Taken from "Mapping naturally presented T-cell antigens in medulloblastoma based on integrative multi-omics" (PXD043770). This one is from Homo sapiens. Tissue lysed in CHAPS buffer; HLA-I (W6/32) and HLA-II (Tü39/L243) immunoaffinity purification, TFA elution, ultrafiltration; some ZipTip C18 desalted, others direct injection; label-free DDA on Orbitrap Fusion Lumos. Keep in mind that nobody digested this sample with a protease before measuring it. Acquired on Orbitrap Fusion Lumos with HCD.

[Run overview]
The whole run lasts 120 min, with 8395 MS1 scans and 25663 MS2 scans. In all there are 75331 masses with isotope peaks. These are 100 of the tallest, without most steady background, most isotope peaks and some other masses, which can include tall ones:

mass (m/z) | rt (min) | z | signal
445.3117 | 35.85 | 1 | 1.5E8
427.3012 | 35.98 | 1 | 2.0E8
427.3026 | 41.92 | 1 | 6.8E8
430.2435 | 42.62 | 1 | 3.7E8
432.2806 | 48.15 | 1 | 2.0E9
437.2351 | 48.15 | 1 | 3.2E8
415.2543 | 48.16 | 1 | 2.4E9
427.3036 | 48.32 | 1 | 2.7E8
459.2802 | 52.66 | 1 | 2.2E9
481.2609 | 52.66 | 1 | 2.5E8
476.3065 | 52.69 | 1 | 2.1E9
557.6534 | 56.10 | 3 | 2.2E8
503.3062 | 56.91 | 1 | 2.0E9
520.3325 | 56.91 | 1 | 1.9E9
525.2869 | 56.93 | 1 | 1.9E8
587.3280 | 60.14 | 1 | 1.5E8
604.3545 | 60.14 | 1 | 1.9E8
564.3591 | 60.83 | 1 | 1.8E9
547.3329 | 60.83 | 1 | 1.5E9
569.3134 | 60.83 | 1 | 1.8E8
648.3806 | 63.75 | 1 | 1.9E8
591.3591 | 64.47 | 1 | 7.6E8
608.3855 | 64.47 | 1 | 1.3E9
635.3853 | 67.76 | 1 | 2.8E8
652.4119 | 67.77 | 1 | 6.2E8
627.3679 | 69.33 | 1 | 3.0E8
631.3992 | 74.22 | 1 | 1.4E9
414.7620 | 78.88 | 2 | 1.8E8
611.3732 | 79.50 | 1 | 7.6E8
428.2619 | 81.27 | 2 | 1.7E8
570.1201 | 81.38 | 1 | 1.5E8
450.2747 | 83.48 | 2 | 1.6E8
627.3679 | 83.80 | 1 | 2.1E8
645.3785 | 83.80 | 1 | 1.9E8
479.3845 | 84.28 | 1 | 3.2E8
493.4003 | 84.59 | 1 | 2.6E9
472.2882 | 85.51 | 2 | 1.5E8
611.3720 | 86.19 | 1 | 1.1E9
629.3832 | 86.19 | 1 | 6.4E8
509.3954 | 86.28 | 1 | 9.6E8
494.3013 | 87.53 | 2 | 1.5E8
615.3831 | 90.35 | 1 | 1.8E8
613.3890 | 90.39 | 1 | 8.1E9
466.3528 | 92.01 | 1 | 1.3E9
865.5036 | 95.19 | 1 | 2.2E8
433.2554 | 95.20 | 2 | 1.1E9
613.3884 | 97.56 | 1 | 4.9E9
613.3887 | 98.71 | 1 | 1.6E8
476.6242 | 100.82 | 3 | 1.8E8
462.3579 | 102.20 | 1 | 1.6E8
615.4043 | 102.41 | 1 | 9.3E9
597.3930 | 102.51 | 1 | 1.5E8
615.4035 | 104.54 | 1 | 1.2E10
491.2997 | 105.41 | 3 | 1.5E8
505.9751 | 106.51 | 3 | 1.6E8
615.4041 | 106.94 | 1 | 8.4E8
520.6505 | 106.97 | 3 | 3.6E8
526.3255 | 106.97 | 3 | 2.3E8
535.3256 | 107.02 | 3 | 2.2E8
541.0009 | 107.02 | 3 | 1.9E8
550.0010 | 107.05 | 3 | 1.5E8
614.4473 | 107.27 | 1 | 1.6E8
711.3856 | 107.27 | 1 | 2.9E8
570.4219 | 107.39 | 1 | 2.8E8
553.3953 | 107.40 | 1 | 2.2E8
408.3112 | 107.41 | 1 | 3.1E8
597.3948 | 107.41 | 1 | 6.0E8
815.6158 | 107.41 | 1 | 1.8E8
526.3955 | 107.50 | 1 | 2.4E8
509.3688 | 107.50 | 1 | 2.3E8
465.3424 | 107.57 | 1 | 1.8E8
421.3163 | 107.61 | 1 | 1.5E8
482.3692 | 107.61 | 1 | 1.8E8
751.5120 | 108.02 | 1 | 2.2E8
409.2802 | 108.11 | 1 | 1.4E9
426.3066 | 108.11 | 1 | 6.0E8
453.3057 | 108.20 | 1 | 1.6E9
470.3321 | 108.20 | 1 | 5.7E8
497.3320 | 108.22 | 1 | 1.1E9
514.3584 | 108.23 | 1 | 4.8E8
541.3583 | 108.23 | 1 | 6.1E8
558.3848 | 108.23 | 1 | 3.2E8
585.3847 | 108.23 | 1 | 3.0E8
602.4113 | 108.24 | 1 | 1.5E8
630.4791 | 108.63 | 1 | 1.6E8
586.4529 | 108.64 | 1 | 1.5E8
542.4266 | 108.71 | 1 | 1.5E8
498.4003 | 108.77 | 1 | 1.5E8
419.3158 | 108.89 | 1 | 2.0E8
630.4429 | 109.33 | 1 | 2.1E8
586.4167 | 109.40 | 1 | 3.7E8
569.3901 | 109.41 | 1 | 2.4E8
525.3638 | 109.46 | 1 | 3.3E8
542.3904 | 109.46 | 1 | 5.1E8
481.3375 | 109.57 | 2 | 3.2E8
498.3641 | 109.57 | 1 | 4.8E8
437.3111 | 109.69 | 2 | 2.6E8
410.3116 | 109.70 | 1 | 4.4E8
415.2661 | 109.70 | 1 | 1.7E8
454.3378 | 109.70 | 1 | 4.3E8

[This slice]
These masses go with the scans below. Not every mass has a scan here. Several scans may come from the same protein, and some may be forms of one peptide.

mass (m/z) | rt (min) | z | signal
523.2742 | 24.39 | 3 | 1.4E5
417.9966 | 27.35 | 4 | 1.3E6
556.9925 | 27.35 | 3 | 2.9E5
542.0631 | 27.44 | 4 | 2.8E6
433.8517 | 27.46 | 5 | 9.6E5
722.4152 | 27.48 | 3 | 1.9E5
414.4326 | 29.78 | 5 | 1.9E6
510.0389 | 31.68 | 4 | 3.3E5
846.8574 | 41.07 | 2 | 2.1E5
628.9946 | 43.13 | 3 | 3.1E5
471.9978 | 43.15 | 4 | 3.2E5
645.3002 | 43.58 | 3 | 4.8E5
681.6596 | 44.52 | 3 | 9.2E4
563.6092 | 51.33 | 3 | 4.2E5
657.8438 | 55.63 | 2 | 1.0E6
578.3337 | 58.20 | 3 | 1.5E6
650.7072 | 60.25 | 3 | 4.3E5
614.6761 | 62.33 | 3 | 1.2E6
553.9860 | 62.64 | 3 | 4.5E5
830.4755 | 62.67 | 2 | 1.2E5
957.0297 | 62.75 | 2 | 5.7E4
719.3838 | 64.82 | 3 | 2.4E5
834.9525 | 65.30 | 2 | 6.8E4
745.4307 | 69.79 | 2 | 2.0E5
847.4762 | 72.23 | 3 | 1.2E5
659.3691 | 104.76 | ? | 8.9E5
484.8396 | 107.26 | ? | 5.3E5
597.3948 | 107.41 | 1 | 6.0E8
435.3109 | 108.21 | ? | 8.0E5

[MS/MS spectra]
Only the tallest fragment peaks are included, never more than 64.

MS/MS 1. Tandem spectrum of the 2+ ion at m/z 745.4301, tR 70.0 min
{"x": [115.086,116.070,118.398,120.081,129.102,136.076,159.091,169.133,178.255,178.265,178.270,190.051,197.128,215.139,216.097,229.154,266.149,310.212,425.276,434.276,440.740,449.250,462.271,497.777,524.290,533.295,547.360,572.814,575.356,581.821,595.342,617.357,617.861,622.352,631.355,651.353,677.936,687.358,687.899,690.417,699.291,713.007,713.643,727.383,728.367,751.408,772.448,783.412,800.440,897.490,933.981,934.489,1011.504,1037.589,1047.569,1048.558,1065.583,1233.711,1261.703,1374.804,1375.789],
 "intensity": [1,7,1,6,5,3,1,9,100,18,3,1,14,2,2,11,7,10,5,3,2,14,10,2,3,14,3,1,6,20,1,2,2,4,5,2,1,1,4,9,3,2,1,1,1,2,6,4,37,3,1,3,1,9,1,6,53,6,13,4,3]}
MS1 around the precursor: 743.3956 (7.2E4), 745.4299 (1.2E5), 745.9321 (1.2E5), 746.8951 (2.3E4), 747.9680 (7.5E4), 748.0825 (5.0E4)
Best candidate: QSPRAFIPPAPVLP
Match probability: 0.99
Identified fragments: y(1) 116.070, immonium F 120.081, internal PV-CO 169.133, internal PV 197.128, b(2) 216.097, y(2) 229.154, internal PPA 266.149, y(3)-H2O 310.212, y(4) 425.276, b(8)-NH3++ 440.740, b(8)++ 449.250, internal PPAPV 462.271, b(9)++ 497.777, b(10)-H2O++ 524.290, b(10)++ 533.295, b(11)-H2O++ 572.814, internal PPAPVL 575.356, b(11)++ 581.821, b(12)-H2O++ 622.352, b(12)++ 631.355, b(6) 687.358, b(13)++ 687.899, y(7) 690.417, a(7) 772.448, b(7)-NH3 783.412, b(7) 800.440, b(8) 897.490, a(10) 1037.589, b(10)-H2O 1047.569, b(10)-NH3 1048.558, b(10) 1065.583, a(12) 1233.711, b(12) 1261.703

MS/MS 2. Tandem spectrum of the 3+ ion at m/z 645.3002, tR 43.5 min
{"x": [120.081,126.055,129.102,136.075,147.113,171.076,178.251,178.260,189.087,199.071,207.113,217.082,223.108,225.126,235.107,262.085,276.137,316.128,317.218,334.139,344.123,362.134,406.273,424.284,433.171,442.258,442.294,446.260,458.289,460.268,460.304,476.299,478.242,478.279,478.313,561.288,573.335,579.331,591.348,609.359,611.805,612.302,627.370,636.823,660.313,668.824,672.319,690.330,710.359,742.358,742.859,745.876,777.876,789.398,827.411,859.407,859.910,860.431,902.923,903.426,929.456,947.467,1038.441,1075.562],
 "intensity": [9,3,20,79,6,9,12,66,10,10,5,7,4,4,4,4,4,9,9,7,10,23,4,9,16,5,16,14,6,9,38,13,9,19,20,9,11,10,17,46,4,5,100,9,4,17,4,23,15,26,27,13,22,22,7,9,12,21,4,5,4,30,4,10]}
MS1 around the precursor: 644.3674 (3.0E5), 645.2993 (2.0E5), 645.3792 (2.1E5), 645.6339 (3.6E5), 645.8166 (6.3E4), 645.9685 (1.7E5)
Best candidate: ESYAFNM[Oxidation]KSAVEDEGLK
Match probability: 0.99
Identified fragments: immonium F 120.081, y(1)-H2O 129.102, immonium Y 136.075, y(1) 147.113, a(2) 189.087, b(2)-H2O 199.071, internal YA-CO 207.113, b(2) 217.082, internal YA 235.107, internal NM[Oxidation] 262.085, internal M[Oxidation]K 276.137, y(3) 317.218, b(3)-H2O 362.134, b(4)-H2O 433.171, y(4) 446.260, y(5) 561.288, y(11)++ 611.805, y(11)++ isotope 612.302, y(12)-CH4SO++ 636.823, y(12)-NH3++ 660.313, y(12)++ 668.824, y(6)-H2O 672.319, y(6) 690.330, y(13)-CH4SO++ 710.359, y(13)++ 742.358, y(13)++ isotope 742.859, y(14)-CH4SO++ 745.876, y(14)++ 777.876, y(7) 789.398, y(15)-CH4SO++ 827.411, y(15)++ 859.407, y(15)++ isotope 859.910, y(8) 860.431, y(16)++ 902.923, y(16)++ isotope 903.426, y(9)-H2O 929.456, y(9) 947.467, y(10) 1075.562

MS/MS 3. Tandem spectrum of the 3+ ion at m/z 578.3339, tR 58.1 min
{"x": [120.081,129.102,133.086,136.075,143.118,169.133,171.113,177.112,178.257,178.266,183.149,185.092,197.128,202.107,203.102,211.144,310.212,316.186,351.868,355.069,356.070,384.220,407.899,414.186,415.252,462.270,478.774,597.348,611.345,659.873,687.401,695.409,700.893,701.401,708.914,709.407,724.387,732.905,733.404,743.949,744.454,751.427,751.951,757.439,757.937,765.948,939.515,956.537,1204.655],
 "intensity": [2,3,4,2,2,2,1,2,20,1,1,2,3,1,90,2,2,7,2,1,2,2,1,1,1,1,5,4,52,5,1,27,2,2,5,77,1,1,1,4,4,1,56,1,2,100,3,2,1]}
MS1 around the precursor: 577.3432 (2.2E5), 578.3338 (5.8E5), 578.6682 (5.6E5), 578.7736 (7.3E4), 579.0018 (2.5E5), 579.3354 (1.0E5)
Best candidate: RQSPRAFIPPAPVLPS
Match probability: 0.90
Identified fragments: immonium F 120.081, internal PV-CO 169.133, internal IP-CO 183.149, y(2)-H2O 185.092, internal PV 197.128, y(2) 203.102, internal IP 211.144, internal PVL 310.212, y(3) 316.186, y(4) 415.252, internal PPAPV 462.270, b(8)++ 478.774, b(11)++ 611.345, b(12)++ 659.873, b(13)-NH3++ 700.893, b(13)-NH3++ isotope 701.401, b(13)++ 709.407, b(14)-NH3++ 757.439, b(14)-NH3++ isotope 757.937, b(14)++ 765.948, b(8)-NH3 939.515, b(8) 956.537, b(11)-NH3 1204.655

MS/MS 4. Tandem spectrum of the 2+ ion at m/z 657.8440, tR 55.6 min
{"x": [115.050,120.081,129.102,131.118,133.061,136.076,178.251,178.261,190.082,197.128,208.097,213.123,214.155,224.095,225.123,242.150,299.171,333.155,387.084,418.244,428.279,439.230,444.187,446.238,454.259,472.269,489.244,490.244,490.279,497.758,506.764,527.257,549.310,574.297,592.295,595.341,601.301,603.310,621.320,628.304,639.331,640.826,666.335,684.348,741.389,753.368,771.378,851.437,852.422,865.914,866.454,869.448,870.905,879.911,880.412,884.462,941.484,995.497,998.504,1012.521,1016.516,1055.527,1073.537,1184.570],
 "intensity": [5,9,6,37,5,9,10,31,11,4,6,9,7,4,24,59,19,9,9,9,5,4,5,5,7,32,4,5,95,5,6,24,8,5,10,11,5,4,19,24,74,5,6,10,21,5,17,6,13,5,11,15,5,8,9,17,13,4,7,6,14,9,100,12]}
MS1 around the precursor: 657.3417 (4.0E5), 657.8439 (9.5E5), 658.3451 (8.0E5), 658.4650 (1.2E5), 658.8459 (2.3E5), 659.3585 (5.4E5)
Best candidate: LQGFQLTHSLGGG
Match probability: 0.99
Identified fragments: y(2)-H2O 115.050, immonium F 120.081, y(2) 133.061, y(3) 190.082, a(2) 214.155, b(2)-NH3 225.123, b(2) 242.150, b(3) 299.171, internal QGF 333.155, a(4) 418.244, internal LTHS 439.230, b(4) 446.238, b(9)-H2O++ 497.758, b(9)++ 506.764, y(6) 527.257, b(5) 574.297, y(12)-H2O++ 592.295, y(12)++ 601.301, y(7) 628.304, y(8) 741.389, y(9)-H2O 851.437, y(9)-NH3 852.422, y(9) 869.448, b(9)-NH3 995.497, y(10)-H2O 998.504, b(9) 1012.521, y(10) 1016.516, y(11)-H2O 1055.527, y(11) 1073.537, y(12)-NH3 1184.570

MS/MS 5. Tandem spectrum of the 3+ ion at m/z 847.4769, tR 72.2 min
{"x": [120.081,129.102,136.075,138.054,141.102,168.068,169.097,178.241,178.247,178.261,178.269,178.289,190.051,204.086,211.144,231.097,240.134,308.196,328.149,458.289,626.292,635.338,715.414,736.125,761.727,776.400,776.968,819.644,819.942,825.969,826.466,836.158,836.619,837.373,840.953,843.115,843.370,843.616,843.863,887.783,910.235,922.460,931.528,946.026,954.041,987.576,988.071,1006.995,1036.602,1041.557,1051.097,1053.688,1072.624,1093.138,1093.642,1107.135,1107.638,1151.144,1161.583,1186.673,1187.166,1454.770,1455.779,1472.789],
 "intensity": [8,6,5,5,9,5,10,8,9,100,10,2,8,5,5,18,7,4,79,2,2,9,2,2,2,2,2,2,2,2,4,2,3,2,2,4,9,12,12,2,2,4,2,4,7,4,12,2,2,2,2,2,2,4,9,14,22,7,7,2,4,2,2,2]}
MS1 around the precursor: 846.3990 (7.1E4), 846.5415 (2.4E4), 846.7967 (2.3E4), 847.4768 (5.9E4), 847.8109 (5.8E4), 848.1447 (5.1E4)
Best candidate: APAPAPEERIEPPVKPLLPPLPPD
Match probability: 0.90
Identified fragments: a(2) 141.102, b(2) 169.097, y(2) 231.097, b(3) 240.134, internal LPP 308.196, y(3) 328.149, y(6) 635.338, b(21)++ 1107.135, b(21)++ isotope 1107.638, y(21)++ 1151.144, b(11) 1161.583, b(14) 1454.770, b(14) isotope 1455.779

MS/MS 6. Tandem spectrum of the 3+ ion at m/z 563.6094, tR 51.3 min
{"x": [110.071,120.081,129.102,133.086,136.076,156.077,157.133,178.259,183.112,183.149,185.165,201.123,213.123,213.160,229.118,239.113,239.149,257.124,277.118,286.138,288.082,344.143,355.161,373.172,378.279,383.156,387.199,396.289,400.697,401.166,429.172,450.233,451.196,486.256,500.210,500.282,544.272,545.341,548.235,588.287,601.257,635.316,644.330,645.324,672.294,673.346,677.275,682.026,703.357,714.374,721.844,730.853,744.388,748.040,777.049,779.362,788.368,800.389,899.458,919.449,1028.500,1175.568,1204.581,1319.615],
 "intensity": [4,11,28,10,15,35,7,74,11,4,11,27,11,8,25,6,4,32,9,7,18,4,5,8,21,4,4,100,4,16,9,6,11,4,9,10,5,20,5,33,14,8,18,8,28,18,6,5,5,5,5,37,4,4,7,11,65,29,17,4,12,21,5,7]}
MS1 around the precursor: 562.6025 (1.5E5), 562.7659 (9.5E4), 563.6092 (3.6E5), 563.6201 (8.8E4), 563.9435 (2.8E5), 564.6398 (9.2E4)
Best candidate: IDDGIFEVKATAGDTH
Match probability: 0.99
Identified fragments: immonium H 110.071, immonium F 120.081, y(1) 156.077, a(2) 201.123, b(2) 229.118, y(2)-H2O 239.113, y(2) 257.124, internal FE 277.118, internal DGI 286.138, internal DDG 288.082, b(3) 344.143, a(4) 373.172, b(4)-H2O 383.156, y(8)++ 400.697, b(4) 401.166, y(4) 429.172, y(9)++ 450.233, y(5) 500.210, y(11)++ 588.287, y(6) 601.257, y(7) 672.294, y(13)++ 673.346, y(14)-H2O++ 721.844, y(14)++ 730.853, y(15)-H2O++ 779.362, y(15)++ 788.368, y(8) 800.389, y(9) 899.458, y(10) 1028.500, y(11) 1175.568

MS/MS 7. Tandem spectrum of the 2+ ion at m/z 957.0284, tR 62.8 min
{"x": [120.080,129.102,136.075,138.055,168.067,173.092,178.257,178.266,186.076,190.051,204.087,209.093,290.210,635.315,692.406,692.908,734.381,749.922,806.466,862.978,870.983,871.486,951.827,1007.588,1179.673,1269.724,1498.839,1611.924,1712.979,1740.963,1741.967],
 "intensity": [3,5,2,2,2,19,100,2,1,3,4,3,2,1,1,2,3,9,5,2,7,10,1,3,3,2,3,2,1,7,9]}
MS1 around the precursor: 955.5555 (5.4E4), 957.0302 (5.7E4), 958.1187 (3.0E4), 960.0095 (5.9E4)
Best candidate: ATGNKYVPRAILVDLEPG
Match probability: 0.90
Identified fragments: immonium Y 136.075, b(2) 173.092, b(6) 635.315, b(13)++ 692.406, b(7) 734.381, b(14)++ 749.922, b(15)++ 806.466, b(16)++ 870.983, b(16)++ isotope 871.486, y(11) 1179.673, b(14) 1498.839, b(15) 1611.924, a(16) 1712.979, b(16) 1740.963, b(16) isotope 1741.967

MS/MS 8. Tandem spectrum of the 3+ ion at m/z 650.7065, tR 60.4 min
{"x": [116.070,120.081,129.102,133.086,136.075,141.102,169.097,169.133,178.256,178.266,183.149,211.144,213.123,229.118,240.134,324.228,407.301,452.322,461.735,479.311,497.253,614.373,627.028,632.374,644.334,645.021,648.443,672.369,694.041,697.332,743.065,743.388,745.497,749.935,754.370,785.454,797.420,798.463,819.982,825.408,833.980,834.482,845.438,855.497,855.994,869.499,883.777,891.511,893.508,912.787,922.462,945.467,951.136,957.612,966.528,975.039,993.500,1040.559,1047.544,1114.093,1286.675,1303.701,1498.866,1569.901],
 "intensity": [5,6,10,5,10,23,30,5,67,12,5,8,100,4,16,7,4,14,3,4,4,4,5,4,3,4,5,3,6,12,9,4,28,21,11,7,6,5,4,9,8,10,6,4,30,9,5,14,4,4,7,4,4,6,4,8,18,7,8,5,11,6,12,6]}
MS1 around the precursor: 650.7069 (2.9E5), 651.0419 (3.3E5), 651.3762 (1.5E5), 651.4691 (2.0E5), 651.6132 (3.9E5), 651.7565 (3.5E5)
Relative to scan 5, this peptide measures about 590.31 Da lighter. Shared peaks include scan 5's b(2) and b(3). Shifted by that mass, divided by the ion's charge: that scan's y(21)++ to 855.994 (y(15)++ here).
Best candidate: APAPEERIEPPVKPLLPP
Match probability: 0.90
Identified fragments: y(1) 116.070, a(2) 141.102, b(2) 169.097, internal PL-CO 183.149, internal PL 211.144, y(2) 213.123, b(3) 240.134, internal PLL 324.228, internal KPLL 452.322, y(9)++ 479.311, b(9)++ 497.253, y(17)+++ 627.028, internal PVKPLL 648.443, internal PEERIE 754.370, y(14)-H2O++ 798.463, y(15)++ 855.994, b(16)++ 869.499, y(16)++ 891.511, y(9) 957.612, b(9) 993.500, b(12) 1286.675

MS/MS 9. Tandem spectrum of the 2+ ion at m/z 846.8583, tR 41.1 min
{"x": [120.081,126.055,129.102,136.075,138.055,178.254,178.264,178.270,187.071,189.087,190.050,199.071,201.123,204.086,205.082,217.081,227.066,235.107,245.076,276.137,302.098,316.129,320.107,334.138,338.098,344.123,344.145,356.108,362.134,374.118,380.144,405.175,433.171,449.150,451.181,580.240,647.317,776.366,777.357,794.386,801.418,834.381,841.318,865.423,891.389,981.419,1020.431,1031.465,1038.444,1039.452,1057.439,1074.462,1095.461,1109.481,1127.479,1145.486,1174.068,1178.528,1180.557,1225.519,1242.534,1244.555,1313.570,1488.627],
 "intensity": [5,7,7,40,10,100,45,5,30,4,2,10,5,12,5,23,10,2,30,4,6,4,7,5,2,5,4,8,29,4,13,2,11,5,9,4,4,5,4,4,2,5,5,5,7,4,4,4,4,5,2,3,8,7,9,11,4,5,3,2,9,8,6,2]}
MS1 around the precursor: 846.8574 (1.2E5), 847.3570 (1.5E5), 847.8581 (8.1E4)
Against scan 2, the neutral mass is about 241.18 Da lighter. Recurring here: scan 2's b(2). Shifted by that mass: scan 2's y(4) to 205.082 (y(2) here), y(5) to 320.107 (y(3) here), y(6) to 449.150 (y(4) here), y(10) to 834.381 (y(8) here).
Best candidate: ESYAFNM[Oxidation]KSAVEDEG
Match probability: 0.99
Identified fragments: immonium F 120.081, immonium Y 136.075, y(2)-H2O 187.071, a(2) 189.087, b(2)-H2O 199.071, y(2) 205.082, b(2) 217.081, internal ED-H2O 227.066, internal YA 235.107, internal ED 245.076, internal M[Oxidation]K 276.137, y(3)-H2O 302.098, y(3) 320.107, internal VED 344.145, internal EDE-H2O 356.108, b(3)-H2O 362.134, internal EDE 374.118, b(3) 380.144, b(4)-H2O 433.171, y(4) 449.150, b(4) 451.181, b(5)-H2O 580.240, y(8) 834.381, b(7)-H2O 841.318, y(9) 981.419, y(10)-CH4SO 1031.465, b(9) 1074.462, y(10) 1095.461, b(10)-H2O 1127.479, b(10) 1145.486, y(11)-CH4SO 1178.528, b(11)-CH4SO 1180.557, y(11) 1242.534, b(11) 1244.555, y(12) 1313.570, b(13) 1488.627

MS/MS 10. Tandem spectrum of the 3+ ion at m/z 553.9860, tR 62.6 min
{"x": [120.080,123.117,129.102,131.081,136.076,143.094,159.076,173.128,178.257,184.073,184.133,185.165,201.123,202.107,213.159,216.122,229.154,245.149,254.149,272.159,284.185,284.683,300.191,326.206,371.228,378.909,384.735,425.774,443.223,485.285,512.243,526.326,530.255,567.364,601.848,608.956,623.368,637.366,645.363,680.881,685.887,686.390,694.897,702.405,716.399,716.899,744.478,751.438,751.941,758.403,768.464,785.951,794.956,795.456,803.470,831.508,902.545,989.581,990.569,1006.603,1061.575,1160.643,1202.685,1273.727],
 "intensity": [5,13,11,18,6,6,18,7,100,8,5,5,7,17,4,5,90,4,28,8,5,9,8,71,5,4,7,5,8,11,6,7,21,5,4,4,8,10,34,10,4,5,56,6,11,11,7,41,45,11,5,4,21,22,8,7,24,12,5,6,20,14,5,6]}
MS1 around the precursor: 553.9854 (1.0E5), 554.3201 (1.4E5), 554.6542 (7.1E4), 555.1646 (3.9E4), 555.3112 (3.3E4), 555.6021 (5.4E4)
Best candidate: ASLVYRLVSKAGDAPL
Match probability: 0.99
Identified fragments: a(2) 131.081, immonium Y 136.076, b(2) 159.076, internal SL-CO 173.128, internal LV-CO 185.165, internal SL 201.123, internal LV 213.159, y(2) 229.154, b(3)-H2O 254.149, b(3) 272.159, y(3) 300.191, b(4) 371.228, b(12)++ 623.368, y(12)++ 645.363, b(13)++ 680.881, y(13)-H2O++ 685.887, y(13)-NH3++ 686.390, y(13)++ 694.897, b(14)++ 716.399, b(14)++ isotope 716.899, y(14)++ 751.438, y(14)++ isotope 751.941, y(8) 758.403, y(15)-H2O++ 785.951, y(15)++ 794.956, y(15)++ isotope 795.456, b(7) 803.470, b(8) 902.545, b(9) 989.581

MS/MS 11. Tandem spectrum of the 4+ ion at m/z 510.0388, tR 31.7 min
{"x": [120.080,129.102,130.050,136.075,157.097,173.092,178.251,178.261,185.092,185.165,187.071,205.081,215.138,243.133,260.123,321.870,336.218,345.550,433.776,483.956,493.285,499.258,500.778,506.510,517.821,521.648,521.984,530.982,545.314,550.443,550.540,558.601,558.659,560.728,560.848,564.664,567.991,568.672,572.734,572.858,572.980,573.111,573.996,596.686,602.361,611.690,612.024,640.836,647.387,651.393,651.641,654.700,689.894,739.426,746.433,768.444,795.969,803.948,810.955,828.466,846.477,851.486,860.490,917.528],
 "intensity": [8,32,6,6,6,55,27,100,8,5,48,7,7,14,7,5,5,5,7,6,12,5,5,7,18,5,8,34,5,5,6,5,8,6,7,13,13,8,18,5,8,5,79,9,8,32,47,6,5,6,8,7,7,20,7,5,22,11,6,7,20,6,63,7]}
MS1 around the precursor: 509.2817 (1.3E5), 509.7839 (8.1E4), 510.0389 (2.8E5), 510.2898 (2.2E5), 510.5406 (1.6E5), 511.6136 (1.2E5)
Best candidate: SPSPKRATKKEPAVLELEG
Match probability: 0.90
Identified fragments: a(2) 157.097, b(2) 185.092, y(2)-H2O 187.071, y(2) 205.081, b(14)+++ 493.285, b(15)+++ 530.982, b(16)+++ 573.996, b(17)+++ 611.690, b(17)+++ isotope 612.024, b(18)+++ 654.700, b(13)++ 689.894, b(14)++ 739.426, b(15)++ 795.969, b(16)-H2O++ 851.486, b(16)++ 860.490

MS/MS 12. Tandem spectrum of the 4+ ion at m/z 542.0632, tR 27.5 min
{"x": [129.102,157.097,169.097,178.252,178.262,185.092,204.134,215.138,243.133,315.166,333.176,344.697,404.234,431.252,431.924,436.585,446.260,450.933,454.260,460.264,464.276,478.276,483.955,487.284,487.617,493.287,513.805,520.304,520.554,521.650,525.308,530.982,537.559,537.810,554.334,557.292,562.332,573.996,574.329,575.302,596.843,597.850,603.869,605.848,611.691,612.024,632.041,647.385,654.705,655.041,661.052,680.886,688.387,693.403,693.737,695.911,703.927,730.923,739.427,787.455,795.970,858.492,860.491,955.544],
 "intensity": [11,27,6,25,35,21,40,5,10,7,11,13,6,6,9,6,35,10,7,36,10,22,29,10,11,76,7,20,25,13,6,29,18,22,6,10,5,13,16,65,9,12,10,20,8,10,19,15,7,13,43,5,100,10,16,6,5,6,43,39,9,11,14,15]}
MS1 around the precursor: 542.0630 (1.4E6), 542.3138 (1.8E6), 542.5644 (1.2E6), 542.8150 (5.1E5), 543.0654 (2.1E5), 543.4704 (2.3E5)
Compared with scan 11, the neutral mass is about 128.10 Da heavier. Shared peaks include scan 11's b(14)++, b(14)+++, b(15)++, b(15)+++, b(16)++, b(16)+++, b(17)+++ and b(18)+++. Moved by the same mass: that scan's y(2) to 333.176 (y(3) here).
Best candidate: SPSPKRATKKEPAVLELEGK
Match probability: 0.99
Identified fragments: y(1)-H2O 129.102, a(2) 157.097, internal PA 169.097, b(2) 185.092, y(2) 204.134, internal LE-CO 215.138, internal LE 243.133, y(3)-H2O 315.166, y(3) 333.176, y(6)++ 344.697, b(11)+++ 404.234, b(12)+++ 436.585, y(4) 446.260, b(13)+++ 460.264, y(9)++ 478.276, internal TKKE 487.284, b(14)+++ 493.287, y(19)++++ 520.304, y(19)++++ isotope 520.554, b(15)+++ 530.982, precursor-H2O++++ 537.559, precursor-NH3++++ 537.810, y(5)-H2O 557.292, b(16)+++ 573.996, b(16)+++ isotope 574.329, y(5) 575.302, b(11)-H2O++ 596.843, b(11)++ 605.848, b(17)+++ 611.691, b(17)+++ isotope 612.024, y(17)+++ 632.041, b(18)+++ 654.705, b(18)+++ isotope 655.041, y(18)+++ 661.052, b(13)-H2O++ 680.886, y(6) 688.387, y(19)+++ 693.403, y(19)+++ isotope 693.737, b(14)++ 739.427, y(7) 787.455, b(15)++ 795.970, y(8) 858.492, b(16)++ 860.491, y(9) 955.544

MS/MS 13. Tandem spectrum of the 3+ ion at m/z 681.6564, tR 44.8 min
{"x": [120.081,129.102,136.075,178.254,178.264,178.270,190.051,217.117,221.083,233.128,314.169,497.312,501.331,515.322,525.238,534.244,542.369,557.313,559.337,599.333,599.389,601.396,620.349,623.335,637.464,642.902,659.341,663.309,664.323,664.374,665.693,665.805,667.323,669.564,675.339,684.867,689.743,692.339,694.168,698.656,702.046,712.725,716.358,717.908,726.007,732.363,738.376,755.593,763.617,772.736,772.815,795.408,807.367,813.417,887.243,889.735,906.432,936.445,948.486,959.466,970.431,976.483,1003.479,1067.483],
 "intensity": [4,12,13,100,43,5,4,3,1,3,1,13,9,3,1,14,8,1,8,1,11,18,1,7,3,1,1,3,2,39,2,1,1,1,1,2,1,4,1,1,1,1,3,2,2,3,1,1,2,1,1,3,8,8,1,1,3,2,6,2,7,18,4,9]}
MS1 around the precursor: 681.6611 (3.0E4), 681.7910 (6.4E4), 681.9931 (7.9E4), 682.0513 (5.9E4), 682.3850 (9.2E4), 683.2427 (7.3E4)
Best candidate: NGGERLVSYPYDM[Oxidation]ARTPT
Match probability: 0.90
Identified fragments: immonium Y 136.075, y(2) 217.117, b(6)++ 314.169, y(9)-H2O++ 525.238, y(9)++ 534.244, y(6) 692.339, b(8)-H2O 795.408, y(7) 807.367, b(8) 813.417, y(8)-CH4SO 906.432, y(16)++ 936.445, a(9) 948.486, b(9)-NH3 959.466, y(8) 970.431, b(9) 976.483, y(9)-CH4SO 1003.479, y(9) 1067.483

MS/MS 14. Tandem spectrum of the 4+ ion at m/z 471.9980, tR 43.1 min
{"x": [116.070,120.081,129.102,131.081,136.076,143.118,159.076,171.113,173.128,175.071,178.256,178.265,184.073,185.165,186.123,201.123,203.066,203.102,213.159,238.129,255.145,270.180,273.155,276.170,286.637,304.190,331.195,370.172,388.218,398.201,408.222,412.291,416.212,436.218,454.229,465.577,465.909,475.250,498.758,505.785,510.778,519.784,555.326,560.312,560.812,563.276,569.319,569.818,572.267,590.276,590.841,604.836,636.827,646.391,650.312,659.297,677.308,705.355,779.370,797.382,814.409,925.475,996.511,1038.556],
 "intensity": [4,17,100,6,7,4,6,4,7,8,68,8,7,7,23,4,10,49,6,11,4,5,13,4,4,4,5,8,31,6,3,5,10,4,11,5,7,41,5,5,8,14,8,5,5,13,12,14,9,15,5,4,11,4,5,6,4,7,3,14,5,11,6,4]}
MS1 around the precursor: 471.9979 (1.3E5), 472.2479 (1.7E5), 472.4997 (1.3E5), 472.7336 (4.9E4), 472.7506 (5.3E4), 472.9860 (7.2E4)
Best candidate: GTKEFSFKIVASDSGKPS
Match probability: 0.99
Identified fragments: immonium F 120.081, a(2) 131.081, internal VA-CO 143.118, b(2) 159.076, internal VA 171.113, internal SD-CO 175.071, internal IV-CO 185.165, internal GK 186.123, internal SD 203.066, y(2) 203.102, internal IV 213.159, y(5)++ 238.129, internal SGK-H2O 255.145, internal SGK 273.155, internal FK 276.170, y(6)-H2O++ 286.637, y(3) 331.195, y(4) 388.218, b(4)-H2O 398.201, internal KIVA 412.291, b(4) 416.212, y(5) 475.250, b(9)-H2O++ 510.778, b(9)++ 519.784, b(10)-H2O++ 560.312, b(10)-H2O++ isotope 560.812, b(5) 563.276, b(10)++ 569.319, b(10)++ isotope 569.818, y(6)-H2O 572.267, y(6) 590.276, b(11)++ 604.836, b(6) 650.312, y(7)-H2O 659.297, y(7) 677.308, b(7)-H2O 779.370, b(7) 797.382, b(8) 925.475, b(9) 1038.556

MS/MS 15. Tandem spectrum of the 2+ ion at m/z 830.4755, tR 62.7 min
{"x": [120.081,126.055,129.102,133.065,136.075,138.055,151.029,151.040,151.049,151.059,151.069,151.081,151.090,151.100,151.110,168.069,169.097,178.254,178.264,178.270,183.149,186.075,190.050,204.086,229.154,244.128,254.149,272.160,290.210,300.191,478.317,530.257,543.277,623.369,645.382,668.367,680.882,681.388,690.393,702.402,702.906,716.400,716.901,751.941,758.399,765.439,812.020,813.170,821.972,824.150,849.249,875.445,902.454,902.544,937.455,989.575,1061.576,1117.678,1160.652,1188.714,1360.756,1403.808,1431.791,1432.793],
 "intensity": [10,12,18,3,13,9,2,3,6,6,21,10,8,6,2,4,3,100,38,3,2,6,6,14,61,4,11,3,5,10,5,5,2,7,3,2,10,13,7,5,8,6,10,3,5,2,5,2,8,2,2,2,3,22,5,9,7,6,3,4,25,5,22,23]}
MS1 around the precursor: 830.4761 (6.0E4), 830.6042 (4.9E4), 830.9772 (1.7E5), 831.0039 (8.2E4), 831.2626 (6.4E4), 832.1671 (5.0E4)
The same neutral mass as scan 10, at another charge and at about the same time. Shared peaks include scan 10's b(8), b(9), b(12)++, b(13)++, b(14)++, y(2), y(3) and y(8).
Best candidate: ASLVYRLVSKAGDAPL
Match probability: 0.99
Identified fragments: immonium Y 136.075, y(2) 229.154, b(3)-H2O 254.149, b(3) 272.160, y(3) 300.191, y(6) 543.277, b(12)++ 623.369, b(13)++ 680.882, b(13)++ isotope 681.388, b(6) 690.393, b(14)++ 716.400, b(14)++ isotope 716.901, y(8) 758.399, b(8) 902.544, b(9) 989.575, b(10) 1117.678, b(11) 1188.714, b(13) 1360.756, b(14) 1431.791, b(14) isotope 1432.793

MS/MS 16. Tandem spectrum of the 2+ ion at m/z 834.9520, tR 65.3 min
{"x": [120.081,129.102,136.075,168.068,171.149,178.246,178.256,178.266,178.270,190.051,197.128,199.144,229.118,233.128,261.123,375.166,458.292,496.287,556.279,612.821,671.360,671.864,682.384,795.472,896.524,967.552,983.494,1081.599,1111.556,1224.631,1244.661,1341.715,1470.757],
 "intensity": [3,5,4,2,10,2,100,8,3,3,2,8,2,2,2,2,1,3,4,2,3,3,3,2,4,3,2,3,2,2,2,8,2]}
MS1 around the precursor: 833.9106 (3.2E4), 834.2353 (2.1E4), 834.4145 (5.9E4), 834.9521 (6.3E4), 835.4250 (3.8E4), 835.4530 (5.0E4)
Best candidate: VVEPYNATLSVHQLV
Match probability: 0.99
Identified fragments: immonium Y 136.075, a(2) 171.149, b(2) 199.144, internal PYN 375.166, y(4) 496.287, y(12)++ 671.360, y(12)++ isotope 671.864, y(6) 682.384, y(7) 795.472, y(8) 896.524, y(9) 967.552, y(10) 1081.599, y(11) 1244.661, y(12) 1341.715, y(13) 1470.757

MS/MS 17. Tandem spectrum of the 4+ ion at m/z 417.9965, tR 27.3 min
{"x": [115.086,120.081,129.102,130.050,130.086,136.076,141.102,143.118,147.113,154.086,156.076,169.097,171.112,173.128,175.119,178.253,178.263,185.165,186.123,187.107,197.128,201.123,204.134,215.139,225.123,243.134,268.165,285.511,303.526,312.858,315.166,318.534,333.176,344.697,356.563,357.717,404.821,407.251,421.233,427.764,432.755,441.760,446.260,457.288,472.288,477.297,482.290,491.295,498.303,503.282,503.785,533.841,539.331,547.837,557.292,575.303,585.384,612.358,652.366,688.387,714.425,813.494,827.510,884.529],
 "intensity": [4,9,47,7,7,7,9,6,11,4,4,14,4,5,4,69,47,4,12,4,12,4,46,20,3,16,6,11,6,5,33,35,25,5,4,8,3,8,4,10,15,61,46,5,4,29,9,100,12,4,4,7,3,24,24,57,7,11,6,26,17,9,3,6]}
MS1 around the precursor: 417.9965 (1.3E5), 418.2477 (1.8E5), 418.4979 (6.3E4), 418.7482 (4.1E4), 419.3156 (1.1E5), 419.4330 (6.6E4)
Compared with scan 12, this peptide measures about 496.27 Da lighter. The peaks in common include scan 12's y(2), y(3), y(4), y(5), y(6) and y(6)++. Moved by the same mass, divided by the ion's charge: scan 12's b(11)++ to 357.717 (b(6)++ here), b(14)++ to 491.295 (b(9)++ here), b(15)++ to 547.837 (b(10)++ here), b(16)++ to 612.358 (b(11)++ here).
Best candidate: RATKKEPAVLELEGK
Match probability: 0.99
Identified fragments: y(1)-H2O 129.102, y(1)-NH3 130.086, internal PA-CO 141.102, internal AV-CO 143.118, y(1) 147.113, internal PA 169.097, internal AV 171.112, y(2)-H2O 186.123, y(2)-NH3 187.107, y(2) 204.134, internal LE-CO 215.139, internal LE-H2O 225.123, internal LE 243.134, internal PAV 268.165, y(3)-H2O 315.166, y(3) 333.176, y(6)++ 344.697, b(6)++ 357.717, y(8)-NH3++ 421.233, b(8)-H2O++ 432.755, b(8)++ 441.760, y(4) 446.260, b(4) 457.288, b(9)-H2O++ 482.290, b(9)++ 491.295, b(10)++ 547.837, y(5)-H2O 557.292, y(5) 575.303, b(5) 585.384, b(11)++ 612.358, y(6) 688.387, b(6) 714.425

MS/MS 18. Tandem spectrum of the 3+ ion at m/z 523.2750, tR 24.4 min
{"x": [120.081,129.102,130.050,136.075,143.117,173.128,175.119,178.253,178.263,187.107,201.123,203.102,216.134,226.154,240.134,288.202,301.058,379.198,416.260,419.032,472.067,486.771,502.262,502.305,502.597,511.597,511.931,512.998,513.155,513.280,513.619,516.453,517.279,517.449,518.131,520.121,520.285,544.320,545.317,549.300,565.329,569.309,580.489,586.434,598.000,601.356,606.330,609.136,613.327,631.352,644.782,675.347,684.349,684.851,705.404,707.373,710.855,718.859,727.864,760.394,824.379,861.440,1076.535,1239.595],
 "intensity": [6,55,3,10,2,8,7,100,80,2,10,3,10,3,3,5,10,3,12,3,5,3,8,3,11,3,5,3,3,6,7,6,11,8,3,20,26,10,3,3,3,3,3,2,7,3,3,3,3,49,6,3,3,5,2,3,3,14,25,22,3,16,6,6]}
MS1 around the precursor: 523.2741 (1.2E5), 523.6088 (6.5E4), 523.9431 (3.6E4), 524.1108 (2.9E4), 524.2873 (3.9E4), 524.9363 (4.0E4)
Best candidate: ISKYSQTESQQIR
Match probability: 0.99
Identified fragments: immonium Y 136.075, a(2) 173.128, y(1) 175.119, b(2) 201.123, y(2) 288.202, internal SKY 379.198, y(3) 416.260, y(4) 544.320, y(5) 631.352, y(11)-H2O++ 675.347, y(11)++ 684.349, b(6) 707.373, y(12)-H2O++ 718.859, y(12)++ 727.864, y(6) 760.394, y(7) 861.440, y(9) 1076.535, y(10) 1239.595

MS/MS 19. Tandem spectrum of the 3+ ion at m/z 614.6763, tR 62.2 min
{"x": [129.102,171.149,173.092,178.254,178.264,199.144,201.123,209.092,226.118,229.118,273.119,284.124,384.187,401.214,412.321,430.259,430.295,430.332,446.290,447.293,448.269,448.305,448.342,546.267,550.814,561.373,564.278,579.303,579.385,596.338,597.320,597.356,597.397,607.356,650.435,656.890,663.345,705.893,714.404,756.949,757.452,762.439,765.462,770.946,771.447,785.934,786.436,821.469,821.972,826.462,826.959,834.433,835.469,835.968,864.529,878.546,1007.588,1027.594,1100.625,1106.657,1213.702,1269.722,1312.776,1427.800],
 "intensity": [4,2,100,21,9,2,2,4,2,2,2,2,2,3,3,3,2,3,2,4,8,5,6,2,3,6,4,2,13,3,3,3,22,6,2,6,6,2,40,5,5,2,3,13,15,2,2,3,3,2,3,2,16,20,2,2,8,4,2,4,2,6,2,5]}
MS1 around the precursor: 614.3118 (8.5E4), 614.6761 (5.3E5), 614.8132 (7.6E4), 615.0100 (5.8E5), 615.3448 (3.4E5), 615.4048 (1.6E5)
Against scan 7, the neutral mass is about 71.04 Da lighter. Shifted by that mass, divided by the ion's charge: that scan's b(6) to 564.278 (b(5) here), b(7) to 663.345 (b(6) here), b(13)++ to 656.890 (b(12)++ here), b(14) to 1427.800 (b(13) here), b(14)++ to 714.404 (b(13)++ here).
Best candidate: TGNKYVPRAILVDLEPG
Match probability: 0.99
Identified fragments: y(2) 173.092, internal DL-CO 201.123, internal DL 229.118, b(3) 273.119, y(3)-H2O 284.124, b(4)-NH3 384.187, b(4) 401.214, b(5)-H2O 546.267, b(10)++ 550.814, b(5) 564.278, b(11)++ 607.356, internal PRAILV 650.435, b(12)++ 656.890, b(6) 663.345, b(13)-NH3++ 705.893, b(13)++ 714.404, b(14)-NH3++ 762.439, b(14)++ 770.946, b(14)++ isotope 771.447, b(15)-H2O++ 826.462, b(15)-NH3++ 826.959, b(15)++ 835.469, b(15)++ isotope 835.968, b(10) 1100.625, b(11) 1213.702, b(12) 1312.776, b(13) 1427.800

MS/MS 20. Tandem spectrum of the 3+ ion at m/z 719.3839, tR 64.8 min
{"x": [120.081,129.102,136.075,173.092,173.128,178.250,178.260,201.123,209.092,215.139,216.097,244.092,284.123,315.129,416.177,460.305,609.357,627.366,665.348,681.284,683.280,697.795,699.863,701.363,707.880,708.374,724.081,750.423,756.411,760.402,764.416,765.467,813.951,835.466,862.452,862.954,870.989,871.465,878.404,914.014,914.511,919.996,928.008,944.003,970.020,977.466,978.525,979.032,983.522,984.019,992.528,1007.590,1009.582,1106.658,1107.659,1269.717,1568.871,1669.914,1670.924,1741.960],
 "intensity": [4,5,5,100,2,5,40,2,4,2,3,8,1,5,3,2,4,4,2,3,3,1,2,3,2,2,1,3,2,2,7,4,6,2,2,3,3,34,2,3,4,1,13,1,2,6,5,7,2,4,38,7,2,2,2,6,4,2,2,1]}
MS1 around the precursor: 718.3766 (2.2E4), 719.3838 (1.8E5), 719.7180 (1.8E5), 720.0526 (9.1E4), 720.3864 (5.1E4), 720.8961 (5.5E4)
Relative to scan 7, the neutral mass is about 243.09 Da heavier. Shifted by that mass, divided by the ion's charge: scan 7's b(2) to 416.177 (b(4) here), b(6) to 878.404 (b(8) here), b(7) to 977.466 (b(9) here), b(13)++ to 813.951 (b(15)++ here), b(14)++ to 871.465 (b(16)++ here).
Best candidate: NEATGNKYVPRAILVDLEPG
Match probability: 0.99
Identified fragments: immonium Y 136.075, y(2) 173.092, a(2) 216.097, b(2) 244.092, y(3)-H2O 284.123, b(3) 315.129, b(4) 416.177, b(13)++ 707.880, b(14)++ 764.416, b(15)++ 813.951, b(16)-H2O++ 862.452, b(16)-NH3++ 862.954, y(16)++ 870.989, b(16)++ 871.465, b(8) 878.404, b(17)++ 928.008, b(9) 977.466, b(18)-H2O++ 983.522, b(18)-NH3++ 984.019, b(18)++ 992.528

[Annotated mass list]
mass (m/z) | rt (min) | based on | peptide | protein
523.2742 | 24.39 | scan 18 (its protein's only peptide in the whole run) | ISKYSQTESQQIR | ATP13A3 (rests on one peptide)
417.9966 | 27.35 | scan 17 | RATKKEPAVLELEGK | CAP1
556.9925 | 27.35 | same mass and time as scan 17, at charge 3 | RATKKEPAVLELEGK | CAP1
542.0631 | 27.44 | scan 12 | SPSPKRATKKEPAVLELEGK | CAP1
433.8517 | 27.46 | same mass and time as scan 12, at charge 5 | SPSPKRATKKEPAVLELEGK | CAP1
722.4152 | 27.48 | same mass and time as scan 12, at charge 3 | SPSPKRATKKEPAVLELEGK | CAP1
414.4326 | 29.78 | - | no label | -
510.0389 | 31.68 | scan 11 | SPSPKRATKKEPAVLELEG | CAP1
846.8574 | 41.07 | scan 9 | ESYAFNM[Oxidation]KSAVEDEG | HSPA1A
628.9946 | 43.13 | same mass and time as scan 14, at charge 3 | GTKEFSFKIVASDSGKPS | PCDH9
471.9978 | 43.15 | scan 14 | GTKEFSFKIVASDSGKPS | PCDH9
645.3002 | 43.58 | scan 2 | ESYAFNM[Oxidation]KSAVEDEGLK | HSPA1A
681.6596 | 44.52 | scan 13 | NGGERLVSYPYDM[Oxidation]ARTPT | AEBP1
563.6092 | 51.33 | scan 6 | IDDGIFEVKATAGDTH | HSPA1A (or a close relative)
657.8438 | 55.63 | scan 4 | LQGFQLTHSLGGG | TUBB2B (or a close relative)
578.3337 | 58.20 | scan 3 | RQSPRAFIPPAPVLPS | SPON2
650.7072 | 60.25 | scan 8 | APAPEERIEPPVKPLLPP | AEBP1
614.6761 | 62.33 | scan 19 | TGNKYVPRAILVDLEPG | TUBB2B
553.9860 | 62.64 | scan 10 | ASLVYRLVSKAGDAPL | PCDH9
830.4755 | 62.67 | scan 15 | ASLVYRLVSKAGDAPL | PCDH9
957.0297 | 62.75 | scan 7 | ATGNKYVPRAILVDLEPG | TUBB2B
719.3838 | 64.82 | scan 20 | NEATGNKYVPRAILVDLEPG | TUBB2B
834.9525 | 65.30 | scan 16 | VVEPYNATLSVHQLV | TUBB2B (or a close relative)
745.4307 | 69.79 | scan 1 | QSPRAFIPPAPVLP | SPON2
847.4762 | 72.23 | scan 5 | APAPAPEERIEPPVKPLLPPLPPD | AEBP1
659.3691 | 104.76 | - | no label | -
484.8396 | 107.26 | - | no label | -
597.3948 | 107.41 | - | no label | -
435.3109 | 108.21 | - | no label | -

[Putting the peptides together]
- Scans 1 and 3: 2 peptides of Spondin-2 (SPON2, Q9BUD6). These scans cover residues 245-260 of its 331 residues.
- Scans 2, 6 and 9: 3 peptides of Heat shock 70 kDa protein 1A (HSPA1A, P0DMV8). These scans cover residues 212-227 and 543-559 of its 641 residues. 1 of the peptides could also come from a close relative.
- Scans 4, 7, 16, 19 and 20: 5 peptides of Tubulin beta-2B chain (TUBB2B, Q9BVA1). These scans cover residues 52-71, 130-142 and 179-193 of its 445 residues. 2 of the peptides could also come from a close relative.
- Scans 5, 8 and 13: 3 peptides of Adipocyte enhancer-binding protein 1 (AEBP1, Q8IUX7). These scans cover residues 278-301 and 763-780 of its 1158 residues.
- Scans 10, 14 and 15: 2 peptides of Protocadherin-9 (PCDH9, Q9HC56). These scans cover residues 60-75 and 431-448 of its 1237 residues.
- Scans 11, 12 and 17: 3 peptides of Adenylyl cyclase-associated protein 1 (CAP1, Q01518). These scans cover residues 308-327 of its 475 residues.